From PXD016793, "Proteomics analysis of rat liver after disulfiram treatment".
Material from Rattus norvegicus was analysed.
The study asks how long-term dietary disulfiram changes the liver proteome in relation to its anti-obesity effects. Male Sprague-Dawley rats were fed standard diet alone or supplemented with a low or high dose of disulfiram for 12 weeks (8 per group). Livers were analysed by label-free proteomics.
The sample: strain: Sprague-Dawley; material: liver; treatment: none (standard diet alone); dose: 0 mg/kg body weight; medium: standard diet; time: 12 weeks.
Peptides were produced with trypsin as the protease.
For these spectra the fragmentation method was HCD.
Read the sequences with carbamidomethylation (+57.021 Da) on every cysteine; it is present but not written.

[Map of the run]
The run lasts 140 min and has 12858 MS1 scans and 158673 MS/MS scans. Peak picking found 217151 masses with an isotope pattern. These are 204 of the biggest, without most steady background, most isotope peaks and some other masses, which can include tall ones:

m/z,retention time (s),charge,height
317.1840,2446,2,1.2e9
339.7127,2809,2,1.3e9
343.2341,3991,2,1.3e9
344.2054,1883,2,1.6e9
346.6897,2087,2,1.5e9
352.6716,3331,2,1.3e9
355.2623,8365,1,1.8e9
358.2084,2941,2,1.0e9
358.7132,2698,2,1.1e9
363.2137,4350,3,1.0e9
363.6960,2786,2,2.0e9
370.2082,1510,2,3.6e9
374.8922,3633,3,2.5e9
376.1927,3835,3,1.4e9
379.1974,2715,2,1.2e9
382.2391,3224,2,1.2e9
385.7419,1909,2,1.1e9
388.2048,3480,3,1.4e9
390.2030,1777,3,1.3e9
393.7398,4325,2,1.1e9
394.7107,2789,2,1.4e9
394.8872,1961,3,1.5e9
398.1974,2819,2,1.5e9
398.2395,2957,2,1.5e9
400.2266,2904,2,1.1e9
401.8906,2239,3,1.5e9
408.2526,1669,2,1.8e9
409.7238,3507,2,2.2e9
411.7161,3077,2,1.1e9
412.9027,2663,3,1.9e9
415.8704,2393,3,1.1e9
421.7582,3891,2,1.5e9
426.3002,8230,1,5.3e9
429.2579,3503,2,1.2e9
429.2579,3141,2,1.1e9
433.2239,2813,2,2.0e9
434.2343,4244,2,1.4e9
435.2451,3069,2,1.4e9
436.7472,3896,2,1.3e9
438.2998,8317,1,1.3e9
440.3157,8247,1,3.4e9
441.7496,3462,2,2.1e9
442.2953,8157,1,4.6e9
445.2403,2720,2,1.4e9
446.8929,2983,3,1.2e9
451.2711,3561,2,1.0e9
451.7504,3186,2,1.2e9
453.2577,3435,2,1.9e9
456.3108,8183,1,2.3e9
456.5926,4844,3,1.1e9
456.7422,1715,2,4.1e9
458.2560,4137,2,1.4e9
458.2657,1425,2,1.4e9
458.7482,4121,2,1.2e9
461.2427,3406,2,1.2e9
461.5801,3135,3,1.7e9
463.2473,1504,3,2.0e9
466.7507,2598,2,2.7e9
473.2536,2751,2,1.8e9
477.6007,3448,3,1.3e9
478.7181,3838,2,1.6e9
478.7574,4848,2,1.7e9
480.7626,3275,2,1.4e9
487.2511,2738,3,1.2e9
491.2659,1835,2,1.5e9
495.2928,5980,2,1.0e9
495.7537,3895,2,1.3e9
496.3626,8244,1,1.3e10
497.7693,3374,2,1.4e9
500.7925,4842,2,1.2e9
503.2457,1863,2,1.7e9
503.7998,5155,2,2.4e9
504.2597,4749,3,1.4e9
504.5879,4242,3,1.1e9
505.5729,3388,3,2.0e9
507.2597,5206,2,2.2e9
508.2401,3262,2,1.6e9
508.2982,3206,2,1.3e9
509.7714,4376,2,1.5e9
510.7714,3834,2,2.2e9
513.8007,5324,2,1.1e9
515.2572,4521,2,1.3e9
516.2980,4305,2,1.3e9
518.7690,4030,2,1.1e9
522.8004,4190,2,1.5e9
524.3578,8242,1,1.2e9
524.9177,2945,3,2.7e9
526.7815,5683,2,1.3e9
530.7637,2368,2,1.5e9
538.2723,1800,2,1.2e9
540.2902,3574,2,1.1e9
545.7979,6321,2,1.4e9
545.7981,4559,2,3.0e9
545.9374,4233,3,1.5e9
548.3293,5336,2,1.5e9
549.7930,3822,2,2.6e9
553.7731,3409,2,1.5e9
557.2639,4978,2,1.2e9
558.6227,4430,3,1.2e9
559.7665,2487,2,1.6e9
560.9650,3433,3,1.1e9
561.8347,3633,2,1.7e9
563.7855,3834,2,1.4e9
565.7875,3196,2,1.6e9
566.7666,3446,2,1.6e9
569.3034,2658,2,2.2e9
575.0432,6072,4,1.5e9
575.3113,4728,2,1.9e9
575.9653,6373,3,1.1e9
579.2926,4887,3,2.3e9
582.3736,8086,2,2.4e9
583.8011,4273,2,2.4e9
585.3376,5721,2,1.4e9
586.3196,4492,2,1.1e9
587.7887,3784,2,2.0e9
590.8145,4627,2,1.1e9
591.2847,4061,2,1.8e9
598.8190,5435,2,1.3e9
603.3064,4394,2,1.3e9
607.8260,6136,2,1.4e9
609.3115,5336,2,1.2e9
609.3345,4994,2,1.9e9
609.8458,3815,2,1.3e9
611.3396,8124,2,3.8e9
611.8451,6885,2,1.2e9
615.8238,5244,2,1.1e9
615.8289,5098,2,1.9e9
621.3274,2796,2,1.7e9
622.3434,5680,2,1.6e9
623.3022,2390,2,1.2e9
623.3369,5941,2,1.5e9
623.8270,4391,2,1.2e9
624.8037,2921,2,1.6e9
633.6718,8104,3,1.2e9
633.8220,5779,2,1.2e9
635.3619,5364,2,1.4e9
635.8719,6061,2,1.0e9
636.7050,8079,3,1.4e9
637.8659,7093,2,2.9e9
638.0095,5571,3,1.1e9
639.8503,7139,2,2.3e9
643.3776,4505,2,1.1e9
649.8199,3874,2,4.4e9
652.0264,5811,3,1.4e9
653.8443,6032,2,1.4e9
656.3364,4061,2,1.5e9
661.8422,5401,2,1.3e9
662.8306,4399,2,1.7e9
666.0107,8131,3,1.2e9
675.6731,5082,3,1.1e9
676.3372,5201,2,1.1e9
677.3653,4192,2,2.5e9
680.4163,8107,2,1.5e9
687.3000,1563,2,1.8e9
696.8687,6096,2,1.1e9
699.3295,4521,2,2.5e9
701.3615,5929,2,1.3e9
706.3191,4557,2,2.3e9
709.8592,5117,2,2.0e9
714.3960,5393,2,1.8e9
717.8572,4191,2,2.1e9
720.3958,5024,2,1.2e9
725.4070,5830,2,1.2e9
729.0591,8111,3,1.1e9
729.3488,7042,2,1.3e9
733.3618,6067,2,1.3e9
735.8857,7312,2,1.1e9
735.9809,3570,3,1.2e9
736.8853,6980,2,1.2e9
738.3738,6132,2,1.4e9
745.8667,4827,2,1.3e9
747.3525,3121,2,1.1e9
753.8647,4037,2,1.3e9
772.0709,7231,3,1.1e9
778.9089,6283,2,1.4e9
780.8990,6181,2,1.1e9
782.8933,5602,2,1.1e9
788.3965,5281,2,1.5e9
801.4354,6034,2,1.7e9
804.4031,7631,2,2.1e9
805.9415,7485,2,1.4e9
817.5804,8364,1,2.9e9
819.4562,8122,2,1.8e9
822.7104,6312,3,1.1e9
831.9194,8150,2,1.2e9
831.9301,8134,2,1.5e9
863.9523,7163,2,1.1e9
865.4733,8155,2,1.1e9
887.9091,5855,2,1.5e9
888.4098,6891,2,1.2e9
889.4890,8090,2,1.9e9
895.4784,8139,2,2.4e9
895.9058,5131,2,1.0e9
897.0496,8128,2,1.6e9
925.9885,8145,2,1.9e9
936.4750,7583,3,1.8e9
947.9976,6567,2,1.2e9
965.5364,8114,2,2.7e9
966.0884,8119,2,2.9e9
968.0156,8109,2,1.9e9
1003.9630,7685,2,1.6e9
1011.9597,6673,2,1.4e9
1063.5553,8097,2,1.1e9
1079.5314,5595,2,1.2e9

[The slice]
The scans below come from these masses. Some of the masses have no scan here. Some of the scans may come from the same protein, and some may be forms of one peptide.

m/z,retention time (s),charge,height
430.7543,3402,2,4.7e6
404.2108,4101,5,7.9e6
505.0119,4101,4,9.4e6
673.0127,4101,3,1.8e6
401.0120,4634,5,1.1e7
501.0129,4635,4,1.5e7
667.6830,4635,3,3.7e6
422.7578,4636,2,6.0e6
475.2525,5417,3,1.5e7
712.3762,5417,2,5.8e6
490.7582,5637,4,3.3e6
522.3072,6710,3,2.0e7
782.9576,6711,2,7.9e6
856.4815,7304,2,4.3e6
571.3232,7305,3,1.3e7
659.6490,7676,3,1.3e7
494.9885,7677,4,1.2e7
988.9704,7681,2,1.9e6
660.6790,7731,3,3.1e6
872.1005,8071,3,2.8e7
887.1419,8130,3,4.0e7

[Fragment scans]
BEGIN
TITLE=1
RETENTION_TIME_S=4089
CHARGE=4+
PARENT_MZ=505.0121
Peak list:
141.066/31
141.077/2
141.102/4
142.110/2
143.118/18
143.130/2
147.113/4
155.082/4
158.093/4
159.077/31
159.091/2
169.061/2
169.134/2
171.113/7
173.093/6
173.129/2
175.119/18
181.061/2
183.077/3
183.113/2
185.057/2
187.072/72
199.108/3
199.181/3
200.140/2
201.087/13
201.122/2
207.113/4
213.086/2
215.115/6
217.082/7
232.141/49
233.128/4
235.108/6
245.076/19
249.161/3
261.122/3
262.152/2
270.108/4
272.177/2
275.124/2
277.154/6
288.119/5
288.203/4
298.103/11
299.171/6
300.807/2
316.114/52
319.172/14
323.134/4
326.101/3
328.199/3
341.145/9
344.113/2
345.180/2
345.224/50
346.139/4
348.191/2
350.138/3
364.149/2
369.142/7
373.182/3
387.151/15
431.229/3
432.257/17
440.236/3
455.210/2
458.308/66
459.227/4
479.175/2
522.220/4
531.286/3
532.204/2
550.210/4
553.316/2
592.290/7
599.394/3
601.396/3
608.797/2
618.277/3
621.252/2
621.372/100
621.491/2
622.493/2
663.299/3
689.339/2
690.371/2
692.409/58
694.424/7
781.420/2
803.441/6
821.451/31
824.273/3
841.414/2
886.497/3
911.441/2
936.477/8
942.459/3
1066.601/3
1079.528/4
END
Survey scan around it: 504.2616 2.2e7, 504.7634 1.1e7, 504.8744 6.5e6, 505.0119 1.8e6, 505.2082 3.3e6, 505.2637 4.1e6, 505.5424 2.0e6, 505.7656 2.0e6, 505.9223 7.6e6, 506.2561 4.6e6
What it could be:
#1 VPYYNIHPM(ox)PVHLHQR: 90%
Source protein: GDH/6PGL endoplasmic bifunctional protein (H6pd, A6IUC4)
Peak assignments: 175.119 [y1], 158.093 [y1-NH3], 440.236 [y3], 886.497 [y7], 169.134 [a2], 553.316 [y4], 345.180 [y8+++], 690.371 [y5]
Likely also present: ADEAYLIGR/2 at m/z 504.26, with 187.072 [b2], 232.141 [y2], 316.114 [b3], 345.224 [y3], 387.151 [b4], 458.308 [y4], 550.210 [b5], 621.372 [y5], 663.299 [b6], 692.409 [y6], 821.451 [y7], 936.477 [y8]

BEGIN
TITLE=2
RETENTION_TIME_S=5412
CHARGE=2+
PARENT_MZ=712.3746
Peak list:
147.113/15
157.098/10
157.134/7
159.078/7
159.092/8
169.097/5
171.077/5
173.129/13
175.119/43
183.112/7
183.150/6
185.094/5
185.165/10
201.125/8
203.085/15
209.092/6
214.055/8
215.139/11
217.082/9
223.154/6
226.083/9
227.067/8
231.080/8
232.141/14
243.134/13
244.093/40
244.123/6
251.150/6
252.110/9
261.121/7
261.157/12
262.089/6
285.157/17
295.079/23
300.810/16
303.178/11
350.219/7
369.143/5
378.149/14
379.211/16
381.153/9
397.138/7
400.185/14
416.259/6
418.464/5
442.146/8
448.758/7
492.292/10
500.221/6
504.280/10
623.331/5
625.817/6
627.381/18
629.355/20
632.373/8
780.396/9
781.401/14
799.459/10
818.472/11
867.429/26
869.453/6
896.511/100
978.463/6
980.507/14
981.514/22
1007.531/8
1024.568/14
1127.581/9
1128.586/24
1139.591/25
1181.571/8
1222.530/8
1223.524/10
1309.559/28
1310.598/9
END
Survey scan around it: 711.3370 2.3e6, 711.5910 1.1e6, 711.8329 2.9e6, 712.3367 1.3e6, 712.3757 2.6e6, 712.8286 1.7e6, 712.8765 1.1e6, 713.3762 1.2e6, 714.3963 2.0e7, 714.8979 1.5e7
What it could be:
#1 GVQDQPGLHLFGR: 99%
Source protein: GDH/6PGL endoplasmic bifunctional protein (H6pd, A6IUC4)
Peak assignments: 896.511 [y8], 175.119 [y1], 1139.591 [y10], 629.355 [y5], 285.157 [b3], 379.211 [y3], 232.141 [y2], 1024.568 [y9], 400.185 [b4], 157.098 [b2], 799.459 [y7], 492.292 [y4], 504.280 [y9-NH3++], 1007.531 [y9-NH3], 448.758 [y8++], 625.817 [y11-NH3++]

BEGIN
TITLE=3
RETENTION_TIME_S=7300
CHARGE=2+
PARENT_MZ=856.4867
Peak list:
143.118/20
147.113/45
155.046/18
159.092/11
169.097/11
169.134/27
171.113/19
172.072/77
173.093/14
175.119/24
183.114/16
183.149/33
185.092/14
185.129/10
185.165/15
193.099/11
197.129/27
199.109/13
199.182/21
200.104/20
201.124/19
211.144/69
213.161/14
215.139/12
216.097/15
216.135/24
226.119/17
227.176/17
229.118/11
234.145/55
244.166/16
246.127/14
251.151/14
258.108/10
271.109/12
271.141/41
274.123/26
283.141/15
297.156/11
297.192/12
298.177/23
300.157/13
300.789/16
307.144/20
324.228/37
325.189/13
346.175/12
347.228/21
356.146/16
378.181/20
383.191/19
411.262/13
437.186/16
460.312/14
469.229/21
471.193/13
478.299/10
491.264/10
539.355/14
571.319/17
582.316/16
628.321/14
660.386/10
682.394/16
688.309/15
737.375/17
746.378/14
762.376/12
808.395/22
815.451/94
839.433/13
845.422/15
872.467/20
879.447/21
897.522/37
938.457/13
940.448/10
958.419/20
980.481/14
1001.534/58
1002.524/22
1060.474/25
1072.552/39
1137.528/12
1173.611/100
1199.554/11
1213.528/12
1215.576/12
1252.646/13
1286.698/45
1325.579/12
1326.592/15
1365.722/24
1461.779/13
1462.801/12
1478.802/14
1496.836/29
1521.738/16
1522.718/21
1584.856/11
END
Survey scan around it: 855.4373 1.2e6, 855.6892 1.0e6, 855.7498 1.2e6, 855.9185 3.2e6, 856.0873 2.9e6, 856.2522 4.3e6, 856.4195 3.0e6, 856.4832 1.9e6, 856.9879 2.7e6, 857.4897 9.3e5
What it could be:
#1 KSPLITAWPEELISK: 99%
Source protein: GDH/6PGL endoplasmic bifunctional protein (H6pd, A6IUC4)
Peak assignments: 1173.611 [y10], 815.451 [y7], 1001.534 [y8], 234.145 [y2], 1286.698 [y11], 147.113 [y1], 1072.552 [y9], 324.228 [PLI internal], 897.522 [b8], 1496.836 [y13], 1365.722 [b12], 216.135 [b2], 298.177 [SPL internal], 347.228 [y3], 469.229 [PEEL internal], 582.316 [PEELI internal], 682.394 [PLITAW internal], 356.146 [PEE internal], 1478.802 [b13], 460.312 [y4], 539.355 [b5], 1252.646 [b11], 1461.779 [b13-NH3], 199.109 [b2-NH3], 411.262 [SPLI internal], 159.092 [Imm-W]

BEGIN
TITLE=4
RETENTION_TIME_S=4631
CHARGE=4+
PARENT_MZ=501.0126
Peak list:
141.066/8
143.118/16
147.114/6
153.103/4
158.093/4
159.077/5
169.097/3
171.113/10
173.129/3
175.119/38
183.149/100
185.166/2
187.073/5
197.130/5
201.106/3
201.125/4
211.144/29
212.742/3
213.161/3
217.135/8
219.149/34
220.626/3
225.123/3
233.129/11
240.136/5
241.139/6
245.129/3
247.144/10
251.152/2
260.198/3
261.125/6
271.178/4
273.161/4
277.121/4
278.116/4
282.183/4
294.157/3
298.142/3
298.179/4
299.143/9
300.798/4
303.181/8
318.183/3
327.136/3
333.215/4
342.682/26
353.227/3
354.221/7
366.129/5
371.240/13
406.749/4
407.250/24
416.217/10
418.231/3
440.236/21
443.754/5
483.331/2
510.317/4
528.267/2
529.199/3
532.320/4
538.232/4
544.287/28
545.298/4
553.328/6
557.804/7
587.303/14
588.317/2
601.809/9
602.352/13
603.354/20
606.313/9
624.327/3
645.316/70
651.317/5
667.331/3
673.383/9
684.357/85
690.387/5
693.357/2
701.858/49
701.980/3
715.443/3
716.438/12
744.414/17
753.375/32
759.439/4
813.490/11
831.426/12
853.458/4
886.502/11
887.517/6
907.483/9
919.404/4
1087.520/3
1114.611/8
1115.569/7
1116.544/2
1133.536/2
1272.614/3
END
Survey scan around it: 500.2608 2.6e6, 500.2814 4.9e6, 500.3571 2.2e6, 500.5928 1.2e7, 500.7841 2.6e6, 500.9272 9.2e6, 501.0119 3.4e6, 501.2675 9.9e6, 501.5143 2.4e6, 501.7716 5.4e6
Compared with scan 1, this peptide measures about 16.00 Da lighter. Shared peaks include scan 1's y1, y3, y4, y5 and y7.
What it could be:
#1 VPYYNIHPMPVHLHQR: 90%
Source protein: GDH/6PGL endoplasmic bifunctional protein (H6pd, A6IUC4)
Peak assignments: 175.119 [y1], 440.236 [y3], 886.502 [y7], 303.181 [y2], 1114.611 [y9], 557.804 [y9++], 553.328 [y4], 690.387 [y5], 443.754 [y7++], 197.130 [b2], 158.093 [y1-NH3], 220.626 [y3++]

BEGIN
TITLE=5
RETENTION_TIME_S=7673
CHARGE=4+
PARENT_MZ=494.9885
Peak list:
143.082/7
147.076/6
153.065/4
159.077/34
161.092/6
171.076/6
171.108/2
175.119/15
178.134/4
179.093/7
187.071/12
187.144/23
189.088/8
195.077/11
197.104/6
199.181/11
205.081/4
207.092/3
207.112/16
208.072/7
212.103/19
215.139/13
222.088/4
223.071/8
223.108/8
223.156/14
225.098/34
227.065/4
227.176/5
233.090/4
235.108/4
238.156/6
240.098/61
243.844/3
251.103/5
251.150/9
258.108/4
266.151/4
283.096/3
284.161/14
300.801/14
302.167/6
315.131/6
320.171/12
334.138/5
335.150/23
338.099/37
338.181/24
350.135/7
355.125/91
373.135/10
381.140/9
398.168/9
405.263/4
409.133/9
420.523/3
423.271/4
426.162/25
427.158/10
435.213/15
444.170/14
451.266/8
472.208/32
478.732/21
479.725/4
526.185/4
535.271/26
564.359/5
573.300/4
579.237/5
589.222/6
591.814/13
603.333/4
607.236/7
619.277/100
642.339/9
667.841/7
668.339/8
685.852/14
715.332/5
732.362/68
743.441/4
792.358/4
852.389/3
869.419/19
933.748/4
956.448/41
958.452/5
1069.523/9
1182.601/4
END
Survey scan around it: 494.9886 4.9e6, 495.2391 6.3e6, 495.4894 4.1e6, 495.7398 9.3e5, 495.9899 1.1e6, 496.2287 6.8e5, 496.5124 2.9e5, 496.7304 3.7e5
What it could be:
#1 EQDAYSTLLSHIFHCR: 99%
Source protein: GDH/6PGL endoplasmic bifunctional protein (H6pd, A6IUC4)
Peak assignments: 619.277 [y4], 355.125 [b3-H2O], 732.362 [y5], 240.098 [b2-H2O], 956.448 [y7], 225.098 [SH internal], 159.077 [DA-CO internal], 472.208 [y3], 535.271 [y8++], 426.162 [b4-H2O], 338.181 [LSH internal], 187.144 [TL-CO internal], 335.150 [y2], 478.732 [y7++], 869.419 [y6], 207.112 [AY-CO internal], 435.213 [y6++], 175.119 [y1], 685.852 [y11++], 223.156 [HI-CO internal], 444.170 [b4], 591.814 [y9++], 215.139 [TL internal], 187.071 [DA internal], 320.171 [LSH-H2O internal], 199.181 [LL-CO internal], 373.135 [b3], 1069.523 [y8], 251.150 [HI internal], 642.339 [y10++], 223.108 [YS-CO internal], 451.266 [LLSH internal], 189.088 [ST internal], 607.236 [b5], 350.135 [DAY internal], 197.104 [SH-CO internal], 161.092 [ST-CO internal], 589.222 [b5-H2O], 315.131 [QDA internal], 171.076 [ST-H2O internal], 227.176 [LL internal], 251.103 [YS internal], 715.332 [y5-NH3], 579.237 [a5], 233.090 [YS-H2O internal], 235.108 [AY internal], 258.108 [b2], 1182.601 [y9], 852.389 [y6-NH3]

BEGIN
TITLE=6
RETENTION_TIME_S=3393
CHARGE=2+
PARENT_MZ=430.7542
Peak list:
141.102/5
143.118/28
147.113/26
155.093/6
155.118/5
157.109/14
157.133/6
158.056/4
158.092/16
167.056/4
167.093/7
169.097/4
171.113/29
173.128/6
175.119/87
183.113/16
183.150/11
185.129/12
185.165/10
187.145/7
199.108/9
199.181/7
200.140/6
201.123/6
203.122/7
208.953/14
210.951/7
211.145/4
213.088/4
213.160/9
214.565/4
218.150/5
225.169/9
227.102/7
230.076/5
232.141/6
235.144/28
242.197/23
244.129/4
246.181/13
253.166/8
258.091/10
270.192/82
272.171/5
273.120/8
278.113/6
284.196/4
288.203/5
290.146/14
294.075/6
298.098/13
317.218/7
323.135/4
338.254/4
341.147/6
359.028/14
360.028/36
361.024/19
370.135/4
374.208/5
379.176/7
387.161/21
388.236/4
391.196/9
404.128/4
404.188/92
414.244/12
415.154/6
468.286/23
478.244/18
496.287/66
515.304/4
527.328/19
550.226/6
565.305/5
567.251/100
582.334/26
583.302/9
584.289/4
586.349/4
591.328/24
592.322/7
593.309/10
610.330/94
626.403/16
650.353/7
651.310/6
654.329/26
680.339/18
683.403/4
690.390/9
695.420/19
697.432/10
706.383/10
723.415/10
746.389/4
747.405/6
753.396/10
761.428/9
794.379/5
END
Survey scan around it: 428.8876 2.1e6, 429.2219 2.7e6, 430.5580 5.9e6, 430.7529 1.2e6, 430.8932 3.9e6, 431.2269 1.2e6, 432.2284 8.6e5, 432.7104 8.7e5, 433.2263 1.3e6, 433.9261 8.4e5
What it could be:
#1 VAVLVM(ox)GR: 99%
Source protein: GDH/6PGL endoplasmic bifunctional protein (H6pd, A6IUC4)
Peak assignments: 175.119 [y1], 171.113 [b2], 143.118 [a2], 591.328 [y5], 527.328 [y5-CH4SO], 478.244 [y4], 158.092 [y1-NH3], 157.109 [y1-H2O], 414.244 [y4-CH4SO], 697.432 [y7-CH4SO], 690.390 [y6], 761.428 [y7], 379.176 [y3], 232.141 [y2]
Likely also present: RLPENLYNDR/3 at m/z 430.56, with 270.192 [b2], 290.146 [y2], 404.188 [y3], 496.287 [b4], 567.251 [y4], 610.330 [b5], 680.339 [y5], 723.415 [b6], 794.379 [y6]

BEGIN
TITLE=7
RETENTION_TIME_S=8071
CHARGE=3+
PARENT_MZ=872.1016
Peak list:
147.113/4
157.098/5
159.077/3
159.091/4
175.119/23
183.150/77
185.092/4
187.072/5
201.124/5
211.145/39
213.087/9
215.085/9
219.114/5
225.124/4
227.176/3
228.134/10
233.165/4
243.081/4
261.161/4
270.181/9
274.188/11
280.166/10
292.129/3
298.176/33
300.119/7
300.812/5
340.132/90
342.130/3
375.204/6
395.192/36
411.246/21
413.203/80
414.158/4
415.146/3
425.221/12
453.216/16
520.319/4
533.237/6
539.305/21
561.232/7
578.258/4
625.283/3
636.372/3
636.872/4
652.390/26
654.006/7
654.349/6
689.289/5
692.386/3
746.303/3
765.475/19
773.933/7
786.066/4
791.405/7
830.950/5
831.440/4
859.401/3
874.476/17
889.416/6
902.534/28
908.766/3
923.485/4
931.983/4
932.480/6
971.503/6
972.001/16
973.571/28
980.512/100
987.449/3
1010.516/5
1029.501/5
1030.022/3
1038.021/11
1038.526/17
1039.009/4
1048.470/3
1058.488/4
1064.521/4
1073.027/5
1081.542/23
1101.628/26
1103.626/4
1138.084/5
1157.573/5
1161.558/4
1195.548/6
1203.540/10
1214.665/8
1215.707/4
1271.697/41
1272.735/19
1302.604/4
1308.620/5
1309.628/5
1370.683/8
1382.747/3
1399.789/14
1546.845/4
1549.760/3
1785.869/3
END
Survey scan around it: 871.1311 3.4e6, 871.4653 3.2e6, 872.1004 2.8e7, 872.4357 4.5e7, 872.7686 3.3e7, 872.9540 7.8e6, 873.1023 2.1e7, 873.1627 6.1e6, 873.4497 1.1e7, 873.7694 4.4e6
What it could be: no confident match

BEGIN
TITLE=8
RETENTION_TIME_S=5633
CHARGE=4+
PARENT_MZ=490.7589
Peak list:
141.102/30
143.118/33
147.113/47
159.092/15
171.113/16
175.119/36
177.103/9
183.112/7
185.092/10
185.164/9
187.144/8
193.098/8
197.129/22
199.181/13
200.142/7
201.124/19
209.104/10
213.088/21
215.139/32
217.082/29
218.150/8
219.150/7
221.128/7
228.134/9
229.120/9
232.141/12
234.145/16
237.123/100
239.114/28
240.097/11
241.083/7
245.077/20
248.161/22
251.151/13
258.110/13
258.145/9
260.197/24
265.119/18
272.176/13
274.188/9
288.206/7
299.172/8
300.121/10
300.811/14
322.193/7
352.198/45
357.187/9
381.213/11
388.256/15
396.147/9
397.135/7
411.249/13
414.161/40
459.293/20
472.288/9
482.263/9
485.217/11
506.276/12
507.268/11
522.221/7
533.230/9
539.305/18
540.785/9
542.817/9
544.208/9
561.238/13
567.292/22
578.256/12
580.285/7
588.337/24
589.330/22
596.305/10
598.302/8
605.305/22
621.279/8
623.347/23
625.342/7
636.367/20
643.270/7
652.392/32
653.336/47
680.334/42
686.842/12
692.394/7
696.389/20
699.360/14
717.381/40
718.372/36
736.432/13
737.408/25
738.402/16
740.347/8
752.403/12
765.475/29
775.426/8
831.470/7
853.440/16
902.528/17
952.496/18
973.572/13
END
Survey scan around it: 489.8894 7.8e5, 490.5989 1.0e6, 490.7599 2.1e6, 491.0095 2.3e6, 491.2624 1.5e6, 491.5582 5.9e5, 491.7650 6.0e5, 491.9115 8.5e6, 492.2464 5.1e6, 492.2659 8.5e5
What it could be:
#1 PDSNFQGLQAHLLQHVR: 99%
Source protein: GDH/6PGL endoplasmic bifunctional protein (H6pd, A6IUC4)
Peak assignments: 414.161 [b4], 175.119 [y1], 652.392 [y5], 765.475 [y6], 213.088 [b2], 636.367 [y11++], 539.305 [y4], 902.528 [y7], 561.238 [b5], 411.249 [y3], 973.572 [y8], 300.121 [b3], 185.092 [a2], 544.208 [b5-NH3], 274.188 [y2], 396.147 [b4-H2O], 397.135 [b4-NH3]

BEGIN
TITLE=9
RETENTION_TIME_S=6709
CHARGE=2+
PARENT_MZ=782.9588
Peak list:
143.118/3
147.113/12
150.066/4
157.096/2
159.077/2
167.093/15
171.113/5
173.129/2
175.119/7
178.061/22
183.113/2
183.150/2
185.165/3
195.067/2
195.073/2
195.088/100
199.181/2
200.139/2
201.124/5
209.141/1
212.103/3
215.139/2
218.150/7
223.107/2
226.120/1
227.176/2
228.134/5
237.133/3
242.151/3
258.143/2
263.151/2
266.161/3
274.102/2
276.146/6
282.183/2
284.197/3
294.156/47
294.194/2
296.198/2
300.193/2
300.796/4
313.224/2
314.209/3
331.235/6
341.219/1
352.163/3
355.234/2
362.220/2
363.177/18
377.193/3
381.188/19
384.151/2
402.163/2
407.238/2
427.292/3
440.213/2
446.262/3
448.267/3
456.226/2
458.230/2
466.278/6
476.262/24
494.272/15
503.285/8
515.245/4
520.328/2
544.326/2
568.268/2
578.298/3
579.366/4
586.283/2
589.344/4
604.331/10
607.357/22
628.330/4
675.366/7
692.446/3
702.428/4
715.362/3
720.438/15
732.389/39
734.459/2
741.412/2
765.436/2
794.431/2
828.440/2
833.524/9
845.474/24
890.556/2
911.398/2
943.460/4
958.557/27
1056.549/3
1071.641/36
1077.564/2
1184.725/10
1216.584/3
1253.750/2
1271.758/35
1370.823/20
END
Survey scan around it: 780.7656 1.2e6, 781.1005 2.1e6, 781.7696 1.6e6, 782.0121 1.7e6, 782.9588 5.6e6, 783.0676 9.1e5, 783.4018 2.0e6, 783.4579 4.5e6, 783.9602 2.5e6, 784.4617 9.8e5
What it could be:
#1 GHVSIILLGATGDLAK: 99%
Source protein: GDH/6PGL endoplasmic bifunctional protein (H6pd, A6IUC4)
Peak assignments: 195.088 [b2], 294.156 [b3], 732.389 [y8], 1071.641 [y11], 1271.758 [y13], 958.557 [y10], 476.262 [b5-H2O], 845.474 [y9], 607.357 [b6], 1370.823 [y14], 381.188 [b4], 363.177 [b4-H2O], 494.272 [b5], 720.438 [b7], 167.093 [a2], 147.113 [y1], 604.331 [y6], 1184.725 [y12], 833.524 [b8], 503.285 [y5], 218.150 [y2], 675.366 [y7], 276.146 [b3-H2O], 331.235 [y3], 466.278 [a5], 201.124 [y2-NH3], 171.113 [LG internal], 589.344 [b6-H2O], 702.428 [b7-H2O], 579.366 [a6], 692.446 [a7], 446.262 [y4], 266.161 [a3], 143.118 [LG-CO internal], 427.292 [SIIL internal], 242.151 [LGA internal], 715.362 [y8-NH3], 284.197 [LLG internal], 237.133 [HV internal], 314.209 [y3-NH3], 313.224 [y3-H2O], 828.440 [y9-NH3], 274.102 [TGD internal], 1253.750 [y13-H2O], 199.181 [II-CO internal], 159.077 [TG internal], 282.183 [VSI-H2O internal], 227.176 [II internal], 355.234 [LLGA internal], 300.193 [VSI internal], 200.139 [y2-H2O], 209.141 [HV-CO internal]

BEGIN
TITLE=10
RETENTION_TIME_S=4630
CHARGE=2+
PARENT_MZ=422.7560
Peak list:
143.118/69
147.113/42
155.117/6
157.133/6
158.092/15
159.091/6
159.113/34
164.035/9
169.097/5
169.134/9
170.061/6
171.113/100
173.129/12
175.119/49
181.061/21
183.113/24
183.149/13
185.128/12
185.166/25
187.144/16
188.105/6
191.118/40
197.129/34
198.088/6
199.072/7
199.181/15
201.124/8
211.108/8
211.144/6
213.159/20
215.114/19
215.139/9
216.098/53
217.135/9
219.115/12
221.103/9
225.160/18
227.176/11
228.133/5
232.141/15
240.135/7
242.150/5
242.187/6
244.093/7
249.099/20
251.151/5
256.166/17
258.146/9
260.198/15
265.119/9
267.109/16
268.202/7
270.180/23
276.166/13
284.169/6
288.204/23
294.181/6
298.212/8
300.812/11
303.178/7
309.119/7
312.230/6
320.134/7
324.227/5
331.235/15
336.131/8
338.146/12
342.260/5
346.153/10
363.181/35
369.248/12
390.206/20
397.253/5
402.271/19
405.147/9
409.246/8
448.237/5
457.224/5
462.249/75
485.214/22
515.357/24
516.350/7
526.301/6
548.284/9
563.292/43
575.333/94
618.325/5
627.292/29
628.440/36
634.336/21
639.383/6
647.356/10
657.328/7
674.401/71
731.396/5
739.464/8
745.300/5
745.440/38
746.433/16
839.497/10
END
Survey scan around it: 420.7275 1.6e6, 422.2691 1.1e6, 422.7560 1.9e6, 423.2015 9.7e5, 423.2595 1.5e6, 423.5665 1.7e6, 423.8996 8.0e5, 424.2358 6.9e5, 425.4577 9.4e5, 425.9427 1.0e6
Compared with scan 6, the neutral mass is about 16.00 Da lighter. The peaks in common include that scan's b2, y1 and y2. Shifted by that mass: that scan's y3 to 363.181, y4 to 462.249, y5 to 575.333, y6 to 674.401, y7 to 745.440.
What it could be:
#1 VAVLVMGR: 99%
Source protein: GDH/6PGL endoplasmic bifunctional protein (H6pd, A6IUC4)
Peak assignments: 171.113 [b2], 575.333 [y5], 462.249 [y4], 674.401 [y6], 143.118 [a2], 175.119 [y1], 745.440 [y7], 363.181 [y3], 270.180 [b3], 215.114 [y2-NH3], 158.092 [y1-NH3], 232.141 [y2], 346.153 [y3-NH3], 312.230 [VLV internal], 242.187 [a3]

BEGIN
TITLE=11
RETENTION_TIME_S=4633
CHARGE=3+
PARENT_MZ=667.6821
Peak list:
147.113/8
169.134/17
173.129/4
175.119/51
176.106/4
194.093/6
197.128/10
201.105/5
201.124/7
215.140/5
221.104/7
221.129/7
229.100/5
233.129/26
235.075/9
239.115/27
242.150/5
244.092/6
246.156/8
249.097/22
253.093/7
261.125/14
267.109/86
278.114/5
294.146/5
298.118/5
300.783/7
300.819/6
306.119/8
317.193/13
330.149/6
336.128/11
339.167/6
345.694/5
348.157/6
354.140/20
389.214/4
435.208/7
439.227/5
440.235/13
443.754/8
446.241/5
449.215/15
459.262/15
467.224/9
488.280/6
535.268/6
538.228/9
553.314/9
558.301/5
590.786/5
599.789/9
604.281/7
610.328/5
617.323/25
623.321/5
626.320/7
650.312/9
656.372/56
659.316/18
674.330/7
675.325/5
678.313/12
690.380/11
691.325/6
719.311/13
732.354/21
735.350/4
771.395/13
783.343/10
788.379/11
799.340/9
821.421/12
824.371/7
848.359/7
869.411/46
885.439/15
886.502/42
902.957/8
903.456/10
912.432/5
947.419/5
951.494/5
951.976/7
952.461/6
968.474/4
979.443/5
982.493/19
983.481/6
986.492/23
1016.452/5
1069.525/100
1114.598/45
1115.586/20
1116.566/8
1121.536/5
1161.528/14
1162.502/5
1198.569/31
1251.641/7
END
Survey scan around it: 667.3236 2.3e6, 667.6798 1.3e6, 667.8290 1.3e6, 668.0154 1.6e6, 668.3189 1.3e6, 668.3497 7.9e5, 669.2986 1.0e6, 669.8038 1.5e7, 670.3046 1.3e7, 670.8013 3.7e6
Same neutral mass as scan 4, at another charge and at about the same time. Recurring here: that scan's b2, y1, y3, y5, y7, y7++ and y9.
What it could be:
#1 VPYYNIHPMPVHLHQR: 99%
Source protein: GDH/6PGL endoplasmic bifunctional protein (H6pd, A6IUC4)
Peak assignments: 175.119 [y1], 1114.598 [y9], 886.502 [y7], 169.134 [a2], 440.235 [y3], 821.421 [y13++], 690.380 [y5], 903.456 [y14++ isotope], 197.128 [b2], 553.314 [y4], 443.754 [y7++], 902.957 [y14++], 1251.641 [y10], 626.320 [y10++], 345.694 [y5++], 951.494 [y15++]
Likely also present: LSM(ox)TNDPLEAAR/2 at m/z 667.33, with 201.124 [b2], 246.156 [y2], 317.193 [y3], 348.157 [b3], 656.372 [y6], 771.395 [y7], 885.439 [y8], 986.492 [y9]

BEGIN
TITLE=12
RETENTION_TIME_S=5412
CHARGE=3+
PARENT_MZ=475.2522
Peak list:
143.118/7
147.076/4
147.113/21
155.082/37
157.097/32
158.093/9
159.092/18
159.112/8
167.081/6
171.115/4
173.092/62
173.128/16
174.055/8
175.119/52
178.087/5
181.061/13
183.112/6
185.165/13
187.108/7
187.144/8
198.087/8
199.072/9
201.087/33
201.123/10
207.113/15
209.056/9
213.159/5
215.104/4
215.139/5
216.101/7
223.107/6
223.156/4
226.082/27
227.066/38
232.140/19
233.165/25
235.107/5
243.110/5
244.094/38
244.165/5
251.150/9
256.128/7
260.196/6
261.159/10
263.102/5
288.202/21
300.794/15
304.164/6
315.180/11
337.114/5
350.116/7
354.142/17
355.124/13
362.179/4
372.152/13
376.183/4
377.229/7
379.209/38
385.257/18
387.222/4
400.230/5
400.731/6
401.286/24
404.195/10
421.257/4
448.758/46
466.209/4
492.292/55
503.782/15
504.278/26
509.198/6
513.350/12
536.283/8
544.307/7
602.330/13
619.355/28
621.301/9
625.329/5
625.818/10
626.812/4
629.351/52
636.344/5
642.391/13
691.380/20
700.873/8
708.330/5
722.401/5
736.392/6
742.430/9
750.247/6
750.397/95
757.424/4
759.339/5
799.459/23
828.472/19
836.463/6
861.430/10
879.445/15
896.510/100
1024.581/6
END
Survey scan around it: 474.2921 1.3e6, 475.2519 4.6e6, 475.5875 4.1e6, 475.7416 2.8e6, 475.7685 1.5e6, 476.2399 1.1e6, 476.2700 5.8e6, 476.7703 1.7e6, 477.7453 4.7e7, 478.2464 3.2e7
The same neutral mass as scan 2, in a different charge state and at about the same time. The peaks in common include that scan's y2, y3, y4, y5, y7, y8, y8++ and y9.
What it could be:
#1 GVQDQPGLHLFGR: 99%
Source protein: GDH/6PGL endoplasmic bifunctional protein (H6pd, A6IUC4)
Peak assignments: 896.510 [y8], 492.292 [y4], 175.119 [y1], 629.351 [y5], 448.758 [y8++], 379.209 [y3], 157.097 [b2], 504.278 [y9-NH3++], 799.459 [y7], 232.140 [y2], 372.152 [QDQ internal], 315.180 [y5++], 625.818 [y11-NH3++], 742.430 [y6], 158.093 [y1-NH3], 1024.581 [y9], 400.230 [y7++], 625.329 [b12++], 362.179 [y3-NH3], 421.257 [GLHL internal]

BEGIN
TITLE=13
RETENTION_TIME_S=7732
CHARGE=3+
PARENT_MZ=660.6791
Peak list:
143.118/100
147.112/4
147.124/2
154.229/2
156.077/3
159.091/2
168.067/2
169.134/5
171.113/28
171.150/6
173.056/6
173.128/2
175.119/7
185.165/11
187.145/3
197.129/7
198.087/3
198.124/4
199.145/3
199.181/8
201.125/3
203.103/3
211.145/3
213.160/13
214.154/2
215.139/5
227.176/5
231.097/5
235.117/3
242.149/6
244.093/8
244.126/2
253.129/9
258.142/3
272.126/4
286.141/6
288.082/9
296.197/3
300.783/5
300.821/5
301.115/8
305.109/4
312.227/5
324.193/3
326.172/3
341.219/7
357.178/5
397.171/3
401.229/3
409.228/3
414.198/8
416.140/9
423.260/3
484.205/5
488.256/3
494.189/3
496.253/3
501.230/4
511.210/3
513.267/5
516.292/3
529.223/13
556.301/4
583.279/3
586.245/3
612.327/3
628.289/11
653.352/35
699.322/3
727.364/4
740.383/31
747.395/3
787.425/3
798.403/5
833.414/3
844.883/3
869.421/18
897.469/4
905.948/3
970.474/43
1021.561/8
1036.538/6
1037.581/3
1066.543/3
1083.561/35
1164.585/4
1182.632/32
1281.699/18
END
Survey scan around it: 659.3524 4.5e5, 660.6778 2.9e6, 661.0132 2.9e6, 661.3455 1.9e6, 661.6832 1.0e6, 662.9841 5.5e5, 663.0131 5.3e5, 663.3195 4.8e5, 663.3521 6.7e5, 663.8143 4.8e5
What it could be:
#1 GLDGDQLVVLTESPFRPH: 99%
Source protein: GDH/6PGL endoplasmic bifunctional protein (H6pd, A6IUC4)
Peak assignments: 143.118 [a2], 970.474 [y8], 653.352 [y5], 1083.561 [y9], 1182.632 [y10], 740.383 [y6], 171.113 [b2], 869.421 [y7], 1281.699 [y11], 213.160 [LV internal], 185.165 [LV-CO internal], 288.082 [DGD internal], 253.129 [y2], 416.140 [DGDQ internal], 414.198 [GDQL internal], 301.115 [GDQ internal], 244.093 [DQ internal], 197.129 [LT-H2O internal], 341.219 [QLV internal], 242.149 [QL internal], 286.141 [b3], 173.056 [DG internal], 171.150 [VV-CO internal], 312.227 [LVV internal], 357.178 [DQL internal], 215.139 [LT internal], 798.403 [b8], 231.097 [TE internal], 556.301 [y4], 897.469 [b9], 401.229 [PFR internal], 1066.543 [y9-NH3], 199.145 [VV internal], 235.117 [y2-H2O], 156.077 [y1], 409.228 [y3], 187.145 [LT-CO internal], 586.245 [b6], 699.322 [b7], 258.142 [a3], 203.103 [TE-CO internal], 214.154 [QL-CO internal]

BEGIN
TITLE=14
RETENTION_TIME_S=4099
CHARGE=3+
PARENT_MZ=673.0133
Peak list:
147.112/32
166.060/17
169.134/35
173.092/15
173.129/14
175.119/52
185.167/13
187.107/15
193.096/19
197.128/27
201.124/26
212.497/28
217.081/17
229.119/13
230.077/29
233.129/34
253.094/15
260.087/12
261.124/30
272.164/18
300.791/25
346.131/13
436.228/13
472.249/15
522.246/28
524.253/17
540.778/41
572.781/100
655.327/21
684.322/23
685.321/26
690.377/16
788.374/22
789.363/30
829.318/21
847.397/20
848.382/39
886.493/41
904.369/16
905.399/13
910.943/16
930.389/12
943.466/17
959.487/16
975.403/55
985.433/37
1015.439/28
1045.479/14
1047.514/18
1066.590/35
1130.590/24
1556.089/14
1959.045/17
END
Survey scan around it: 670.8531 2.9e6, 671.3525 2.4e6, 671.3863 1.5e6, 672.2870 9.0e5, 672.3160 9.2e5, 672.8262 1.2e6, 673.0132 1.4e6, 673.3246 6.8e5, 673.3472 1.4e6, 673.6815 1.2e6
Same neutral mass as scan 1, in a different charge state and at about the same time. Shared peaks include that scan's y1, y5 and y7.
What it could be:
#1 VPYYNIHPM(ox)PVHLHQR: 90%
Source protein: GDH/6PGL endoplasmic bifunctional protein (H6pd, A6IUC4)
Peak assignments: 175.119 [y1], 886.493 [y7], 1066.590 [y9-CH4SO], 169.134 [a2], 197.128 [b2], 1130.590 [y9], 655.327 [b11-H2O++], 910.943 [y14++], 959.487 [y15++], 690.377 [y5]

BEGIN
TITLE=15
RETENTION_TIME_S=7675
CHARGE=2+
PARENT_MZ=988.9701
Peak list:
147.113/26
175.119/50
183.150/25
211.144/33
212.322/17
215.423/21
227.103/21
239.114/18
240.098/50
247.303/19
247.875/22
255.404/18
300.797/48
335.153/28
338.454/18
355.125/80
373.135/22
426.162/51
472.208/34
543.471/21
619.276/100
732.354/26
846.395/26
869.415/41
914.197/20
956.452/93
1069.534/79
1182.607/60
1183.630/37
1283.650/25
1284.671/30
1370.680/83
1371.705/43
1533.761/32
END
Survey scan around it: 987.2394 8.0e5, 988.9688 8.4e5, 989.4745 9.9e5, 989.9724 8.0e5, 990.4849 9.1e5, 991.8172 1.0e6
Same neutral mass as scan 5, at another charge and at about the same time. Shared peaks include that scan's y2, y3, y4, y5, y6, y7, y8 and y9.
What it could be:
#1 EQDAYSTLLSHIFHCR: 99%
Source protein: GDH/6PGL endoplasmic bifunctional protein (H6pd, A6IUC4)
Peak assignments: 619.276 [y4], 956.452 [y7], 355.125 [b3-H2O], 1069.534 [y8], 1182.607 [y9], 426.162 [b4-H2O], 240.098 [b2-H2O], 175.119 [y1], 869.415 [y6], 472.208 [y3], 1533.761 [y12], 335.153 [y2], 732.354 [y5], 1283.650 [y10], 373.135 [b3]

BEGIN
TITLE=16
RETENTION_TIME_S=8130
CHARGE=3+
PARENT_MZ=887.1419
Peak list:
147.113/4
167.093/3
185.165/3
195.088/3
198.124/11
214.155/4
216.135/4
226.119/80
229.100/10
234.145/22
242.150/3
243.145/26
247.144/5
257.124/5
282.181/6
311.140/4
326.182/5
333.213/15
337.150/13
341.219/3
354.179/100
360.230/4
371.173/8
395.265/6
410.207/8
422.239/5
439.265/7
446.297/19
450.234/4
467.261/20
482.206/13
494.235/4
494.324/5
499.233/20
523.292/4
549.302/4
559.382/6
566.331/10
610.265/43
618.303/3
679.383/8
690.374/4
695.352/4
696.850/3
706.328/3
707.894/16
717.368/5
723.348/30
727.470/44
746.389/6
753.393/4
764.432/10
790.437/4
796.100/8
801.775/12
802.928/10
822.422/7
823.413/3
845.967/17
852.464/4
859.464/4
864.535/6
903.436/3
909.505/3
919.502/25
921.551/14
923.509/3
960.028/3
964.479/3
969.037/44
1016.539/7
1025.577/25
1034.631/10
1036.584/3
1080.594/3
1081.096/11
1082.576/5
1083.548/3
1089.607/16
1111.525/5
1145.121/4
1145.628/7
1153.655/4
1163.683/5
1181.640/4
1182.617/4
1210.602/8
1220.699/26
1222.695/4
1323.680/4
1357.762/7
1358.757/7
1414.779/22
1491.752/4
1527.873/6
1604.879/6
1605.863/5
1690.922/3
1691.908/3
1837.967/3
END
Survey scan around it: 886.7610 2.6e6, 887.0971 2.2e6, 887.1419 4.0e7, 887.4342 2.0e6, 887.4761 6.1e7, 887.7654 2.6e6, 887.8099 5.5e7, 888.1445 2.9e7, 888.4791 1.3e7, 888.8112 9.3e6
What it could be:
#1 CLPQQ(-nh3)IVFYIGHGELGHPAILVSK: 55%
#2 CLPQ(-nh3)QIVFYIGHGELGHPAILVSK: 20%
#3 something unlisted: 25%
Positional isomers that this scan does not fully resolve.
Source protein: GDH/6PGL endoplasmic bifunctional protein (H6pd, A6IUC4), if the peptide is right
Peak assignments under the best match: 226.119 [PQ internal], 727.470 [y7], 969.037 [y18++], 610.265 [b5], 723.348 [b6], 1220.699 [y12], 919.502 [y17++], 1025.577 [y19++], 234.145 [y2], 1414.779 [y14], 499.233 [b4], 446.297 [y4], 845.967 [y16++], 707.894 [y14++], 333.213 [y3], 921.551 [y9], 337.150 [PQQ(-nh3) internal], 482.206 [b4-NH3], 198.124 [PQ-CO internal], 1081.096 [y20++], 764.432 [y15++], 1034.631 [y10], 410.207 [VFY internal], 796.100 [y22+++], 679.383 [y13++], 371.173 [b3], 822.422 [b7], 1145.628 [y21++ isotope], 1358.757 [y13 isotope], 1357.762 [y13], 864.535 [y8], 559.382 [y5], 395.265 [PAIL internal], 1527.873 [y15], 282.181 [PAI internal], 247.144 [VF internal], 1163.683 [y11], 147.113 [y1], 216.135 [y2-H2O], 360.230 [IVF internal], 450.234 [LPQQ(-nh3) internal], 523.292 [IVFY internal], 1145.121 [y21++], 311.140 [FY internal], 549.302 [PQQ(-nh3)IV internal], 695.352 [a6], 960.028 [y18-H2O++], 167.093 [GH-CO internal], 195.088 [GH internal], 706.328 [b6-NH3], 1690.922 [y16]

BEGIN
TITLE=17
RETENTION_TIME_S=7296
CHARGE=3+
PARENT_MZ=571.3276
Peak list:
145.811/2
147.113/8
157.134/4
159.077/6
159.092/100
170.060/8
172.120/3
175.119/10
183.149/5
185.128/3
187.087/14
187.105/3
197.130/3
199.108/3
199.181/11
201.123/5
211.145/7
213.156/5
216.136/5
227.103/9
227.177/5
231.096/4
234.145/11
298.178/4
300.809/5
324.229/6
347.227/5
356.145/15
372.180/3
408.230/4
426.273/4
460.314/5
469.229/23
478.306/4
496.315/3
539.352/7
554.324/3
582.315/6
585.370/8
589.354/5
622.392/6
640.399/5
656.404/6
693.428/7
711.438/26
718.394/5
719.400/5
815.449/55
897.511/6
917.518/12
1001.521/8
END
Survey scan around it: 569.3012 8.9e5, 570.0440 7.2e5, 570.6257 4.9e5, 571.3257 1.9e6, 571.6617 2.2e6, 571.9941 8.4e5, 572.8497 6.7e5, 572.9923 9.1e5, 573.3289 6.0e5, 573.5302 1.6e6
Same neutral mass as scan 3, at another charge and at about the same time. Recurring here: that scan's b5, b8, y1, y2, y3, y4, y7 and y8.
What it could be:
#1 KSPLITAWPEELISK: 99%
Source protein: GDH/6PGL endoplasmic bifunctional protein (H6pd, A6IUC4)
Peak assignments: 159.092 [Imm-W], 815.449 [y7], 711.438 [b7], 469.229 [PEEL internal], 356.145 [PEE internal], 199.181 [LI-CO internal], 234.145 [y2], 227.103 [PE internal], 147.113 [y1], 1001.521 [y8], 539.352 [b5], 693.428 [b7-H2O], 211.145 [PL internal], 622.392 [b6-H2O], 582.315 [PEELI internal], 324.229 [PLI internal], 897.511 [b8], 227.177 [LI internal], 589.354 [y5], 640.399 [b6], 718.394 [y6], 201.123 [IS internal], 183.149 [PL-CO internal], 347.227 [y3], 460.314 [y4], 216.136 [b2], 426.273 [b4], 408.230 [y7++], 298.178 [SPL internal], 496.315 [PLITA internal], 199.108 [b2-NH3]

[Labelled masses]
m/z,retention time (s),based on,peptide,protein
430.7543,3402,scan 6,VAVLVM(ox)GR,H6pd
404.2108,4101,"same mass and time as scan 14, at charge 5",VPYYNIHPM(ox)PVHLHQR,H6pd
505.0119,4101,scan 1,VPYYNIHPM(ox)PVHLHQR,H6pd
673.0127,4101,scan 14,VPYYNIHPM(ox)PVHLHQR,H6pd
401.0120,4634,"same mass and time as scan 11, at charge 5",VPYYNIHPMPVHLHQR,H6pd
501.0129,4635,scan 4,VPYYNIHPMPVHLHQR,H6pd
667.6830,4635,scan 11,VPYYNIHPMPVHLHQR,H6pd
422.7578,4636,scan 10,VAVLVMGR,H6pd
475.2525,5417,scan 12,GVQDQPGLHLFGR,H6pd
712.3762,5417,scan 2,GVQDQPGLHLFGR,H6pd
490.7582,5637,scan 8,PDSNFQGLQAHLLQHVR,H6pd
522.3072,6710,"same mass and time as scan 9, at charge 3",GHVSIILLGATGDLAK,H6pd
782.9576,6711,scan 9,GHVSIILLGATGDLAK,H6pd
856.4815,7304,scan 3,KSPLITAWPEELISK,H6pd
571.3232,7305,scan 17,KSPLITAWPEELISK,H6pd
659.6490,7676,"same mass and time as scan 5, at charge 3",EQDAYSTLLSHIFHCR,H6pd
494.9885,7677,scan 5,EQDAYSTLLSHIFHCR,H6pd
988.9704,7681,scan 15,EQDAYSTLLSHIFHCR,H6pd
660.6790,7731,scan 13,GLDGDQLVVLTESPFRPH,H6pd
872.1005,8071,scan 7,no label,-
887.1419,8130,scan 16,CLPQQ(-nh3)IVFYIGHGELGHPAILVSK (uncertain),"H6pd, if the peptide is right"

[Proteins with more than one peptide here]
- Scans 1, 2, 3, 4, 5, 6, 8, 9, 10, 11, 12, 13, 14, 15 and 17: 8 peptides of GDH/6PGL endoplasmic bifunctional protein (H6pd, A6IUC4). These scans cover residues 29-44, 435-447, 460-475, 558-572, 635-667, 715-732 and 748-755 of its 797 residues. Scan 16 may belong here too.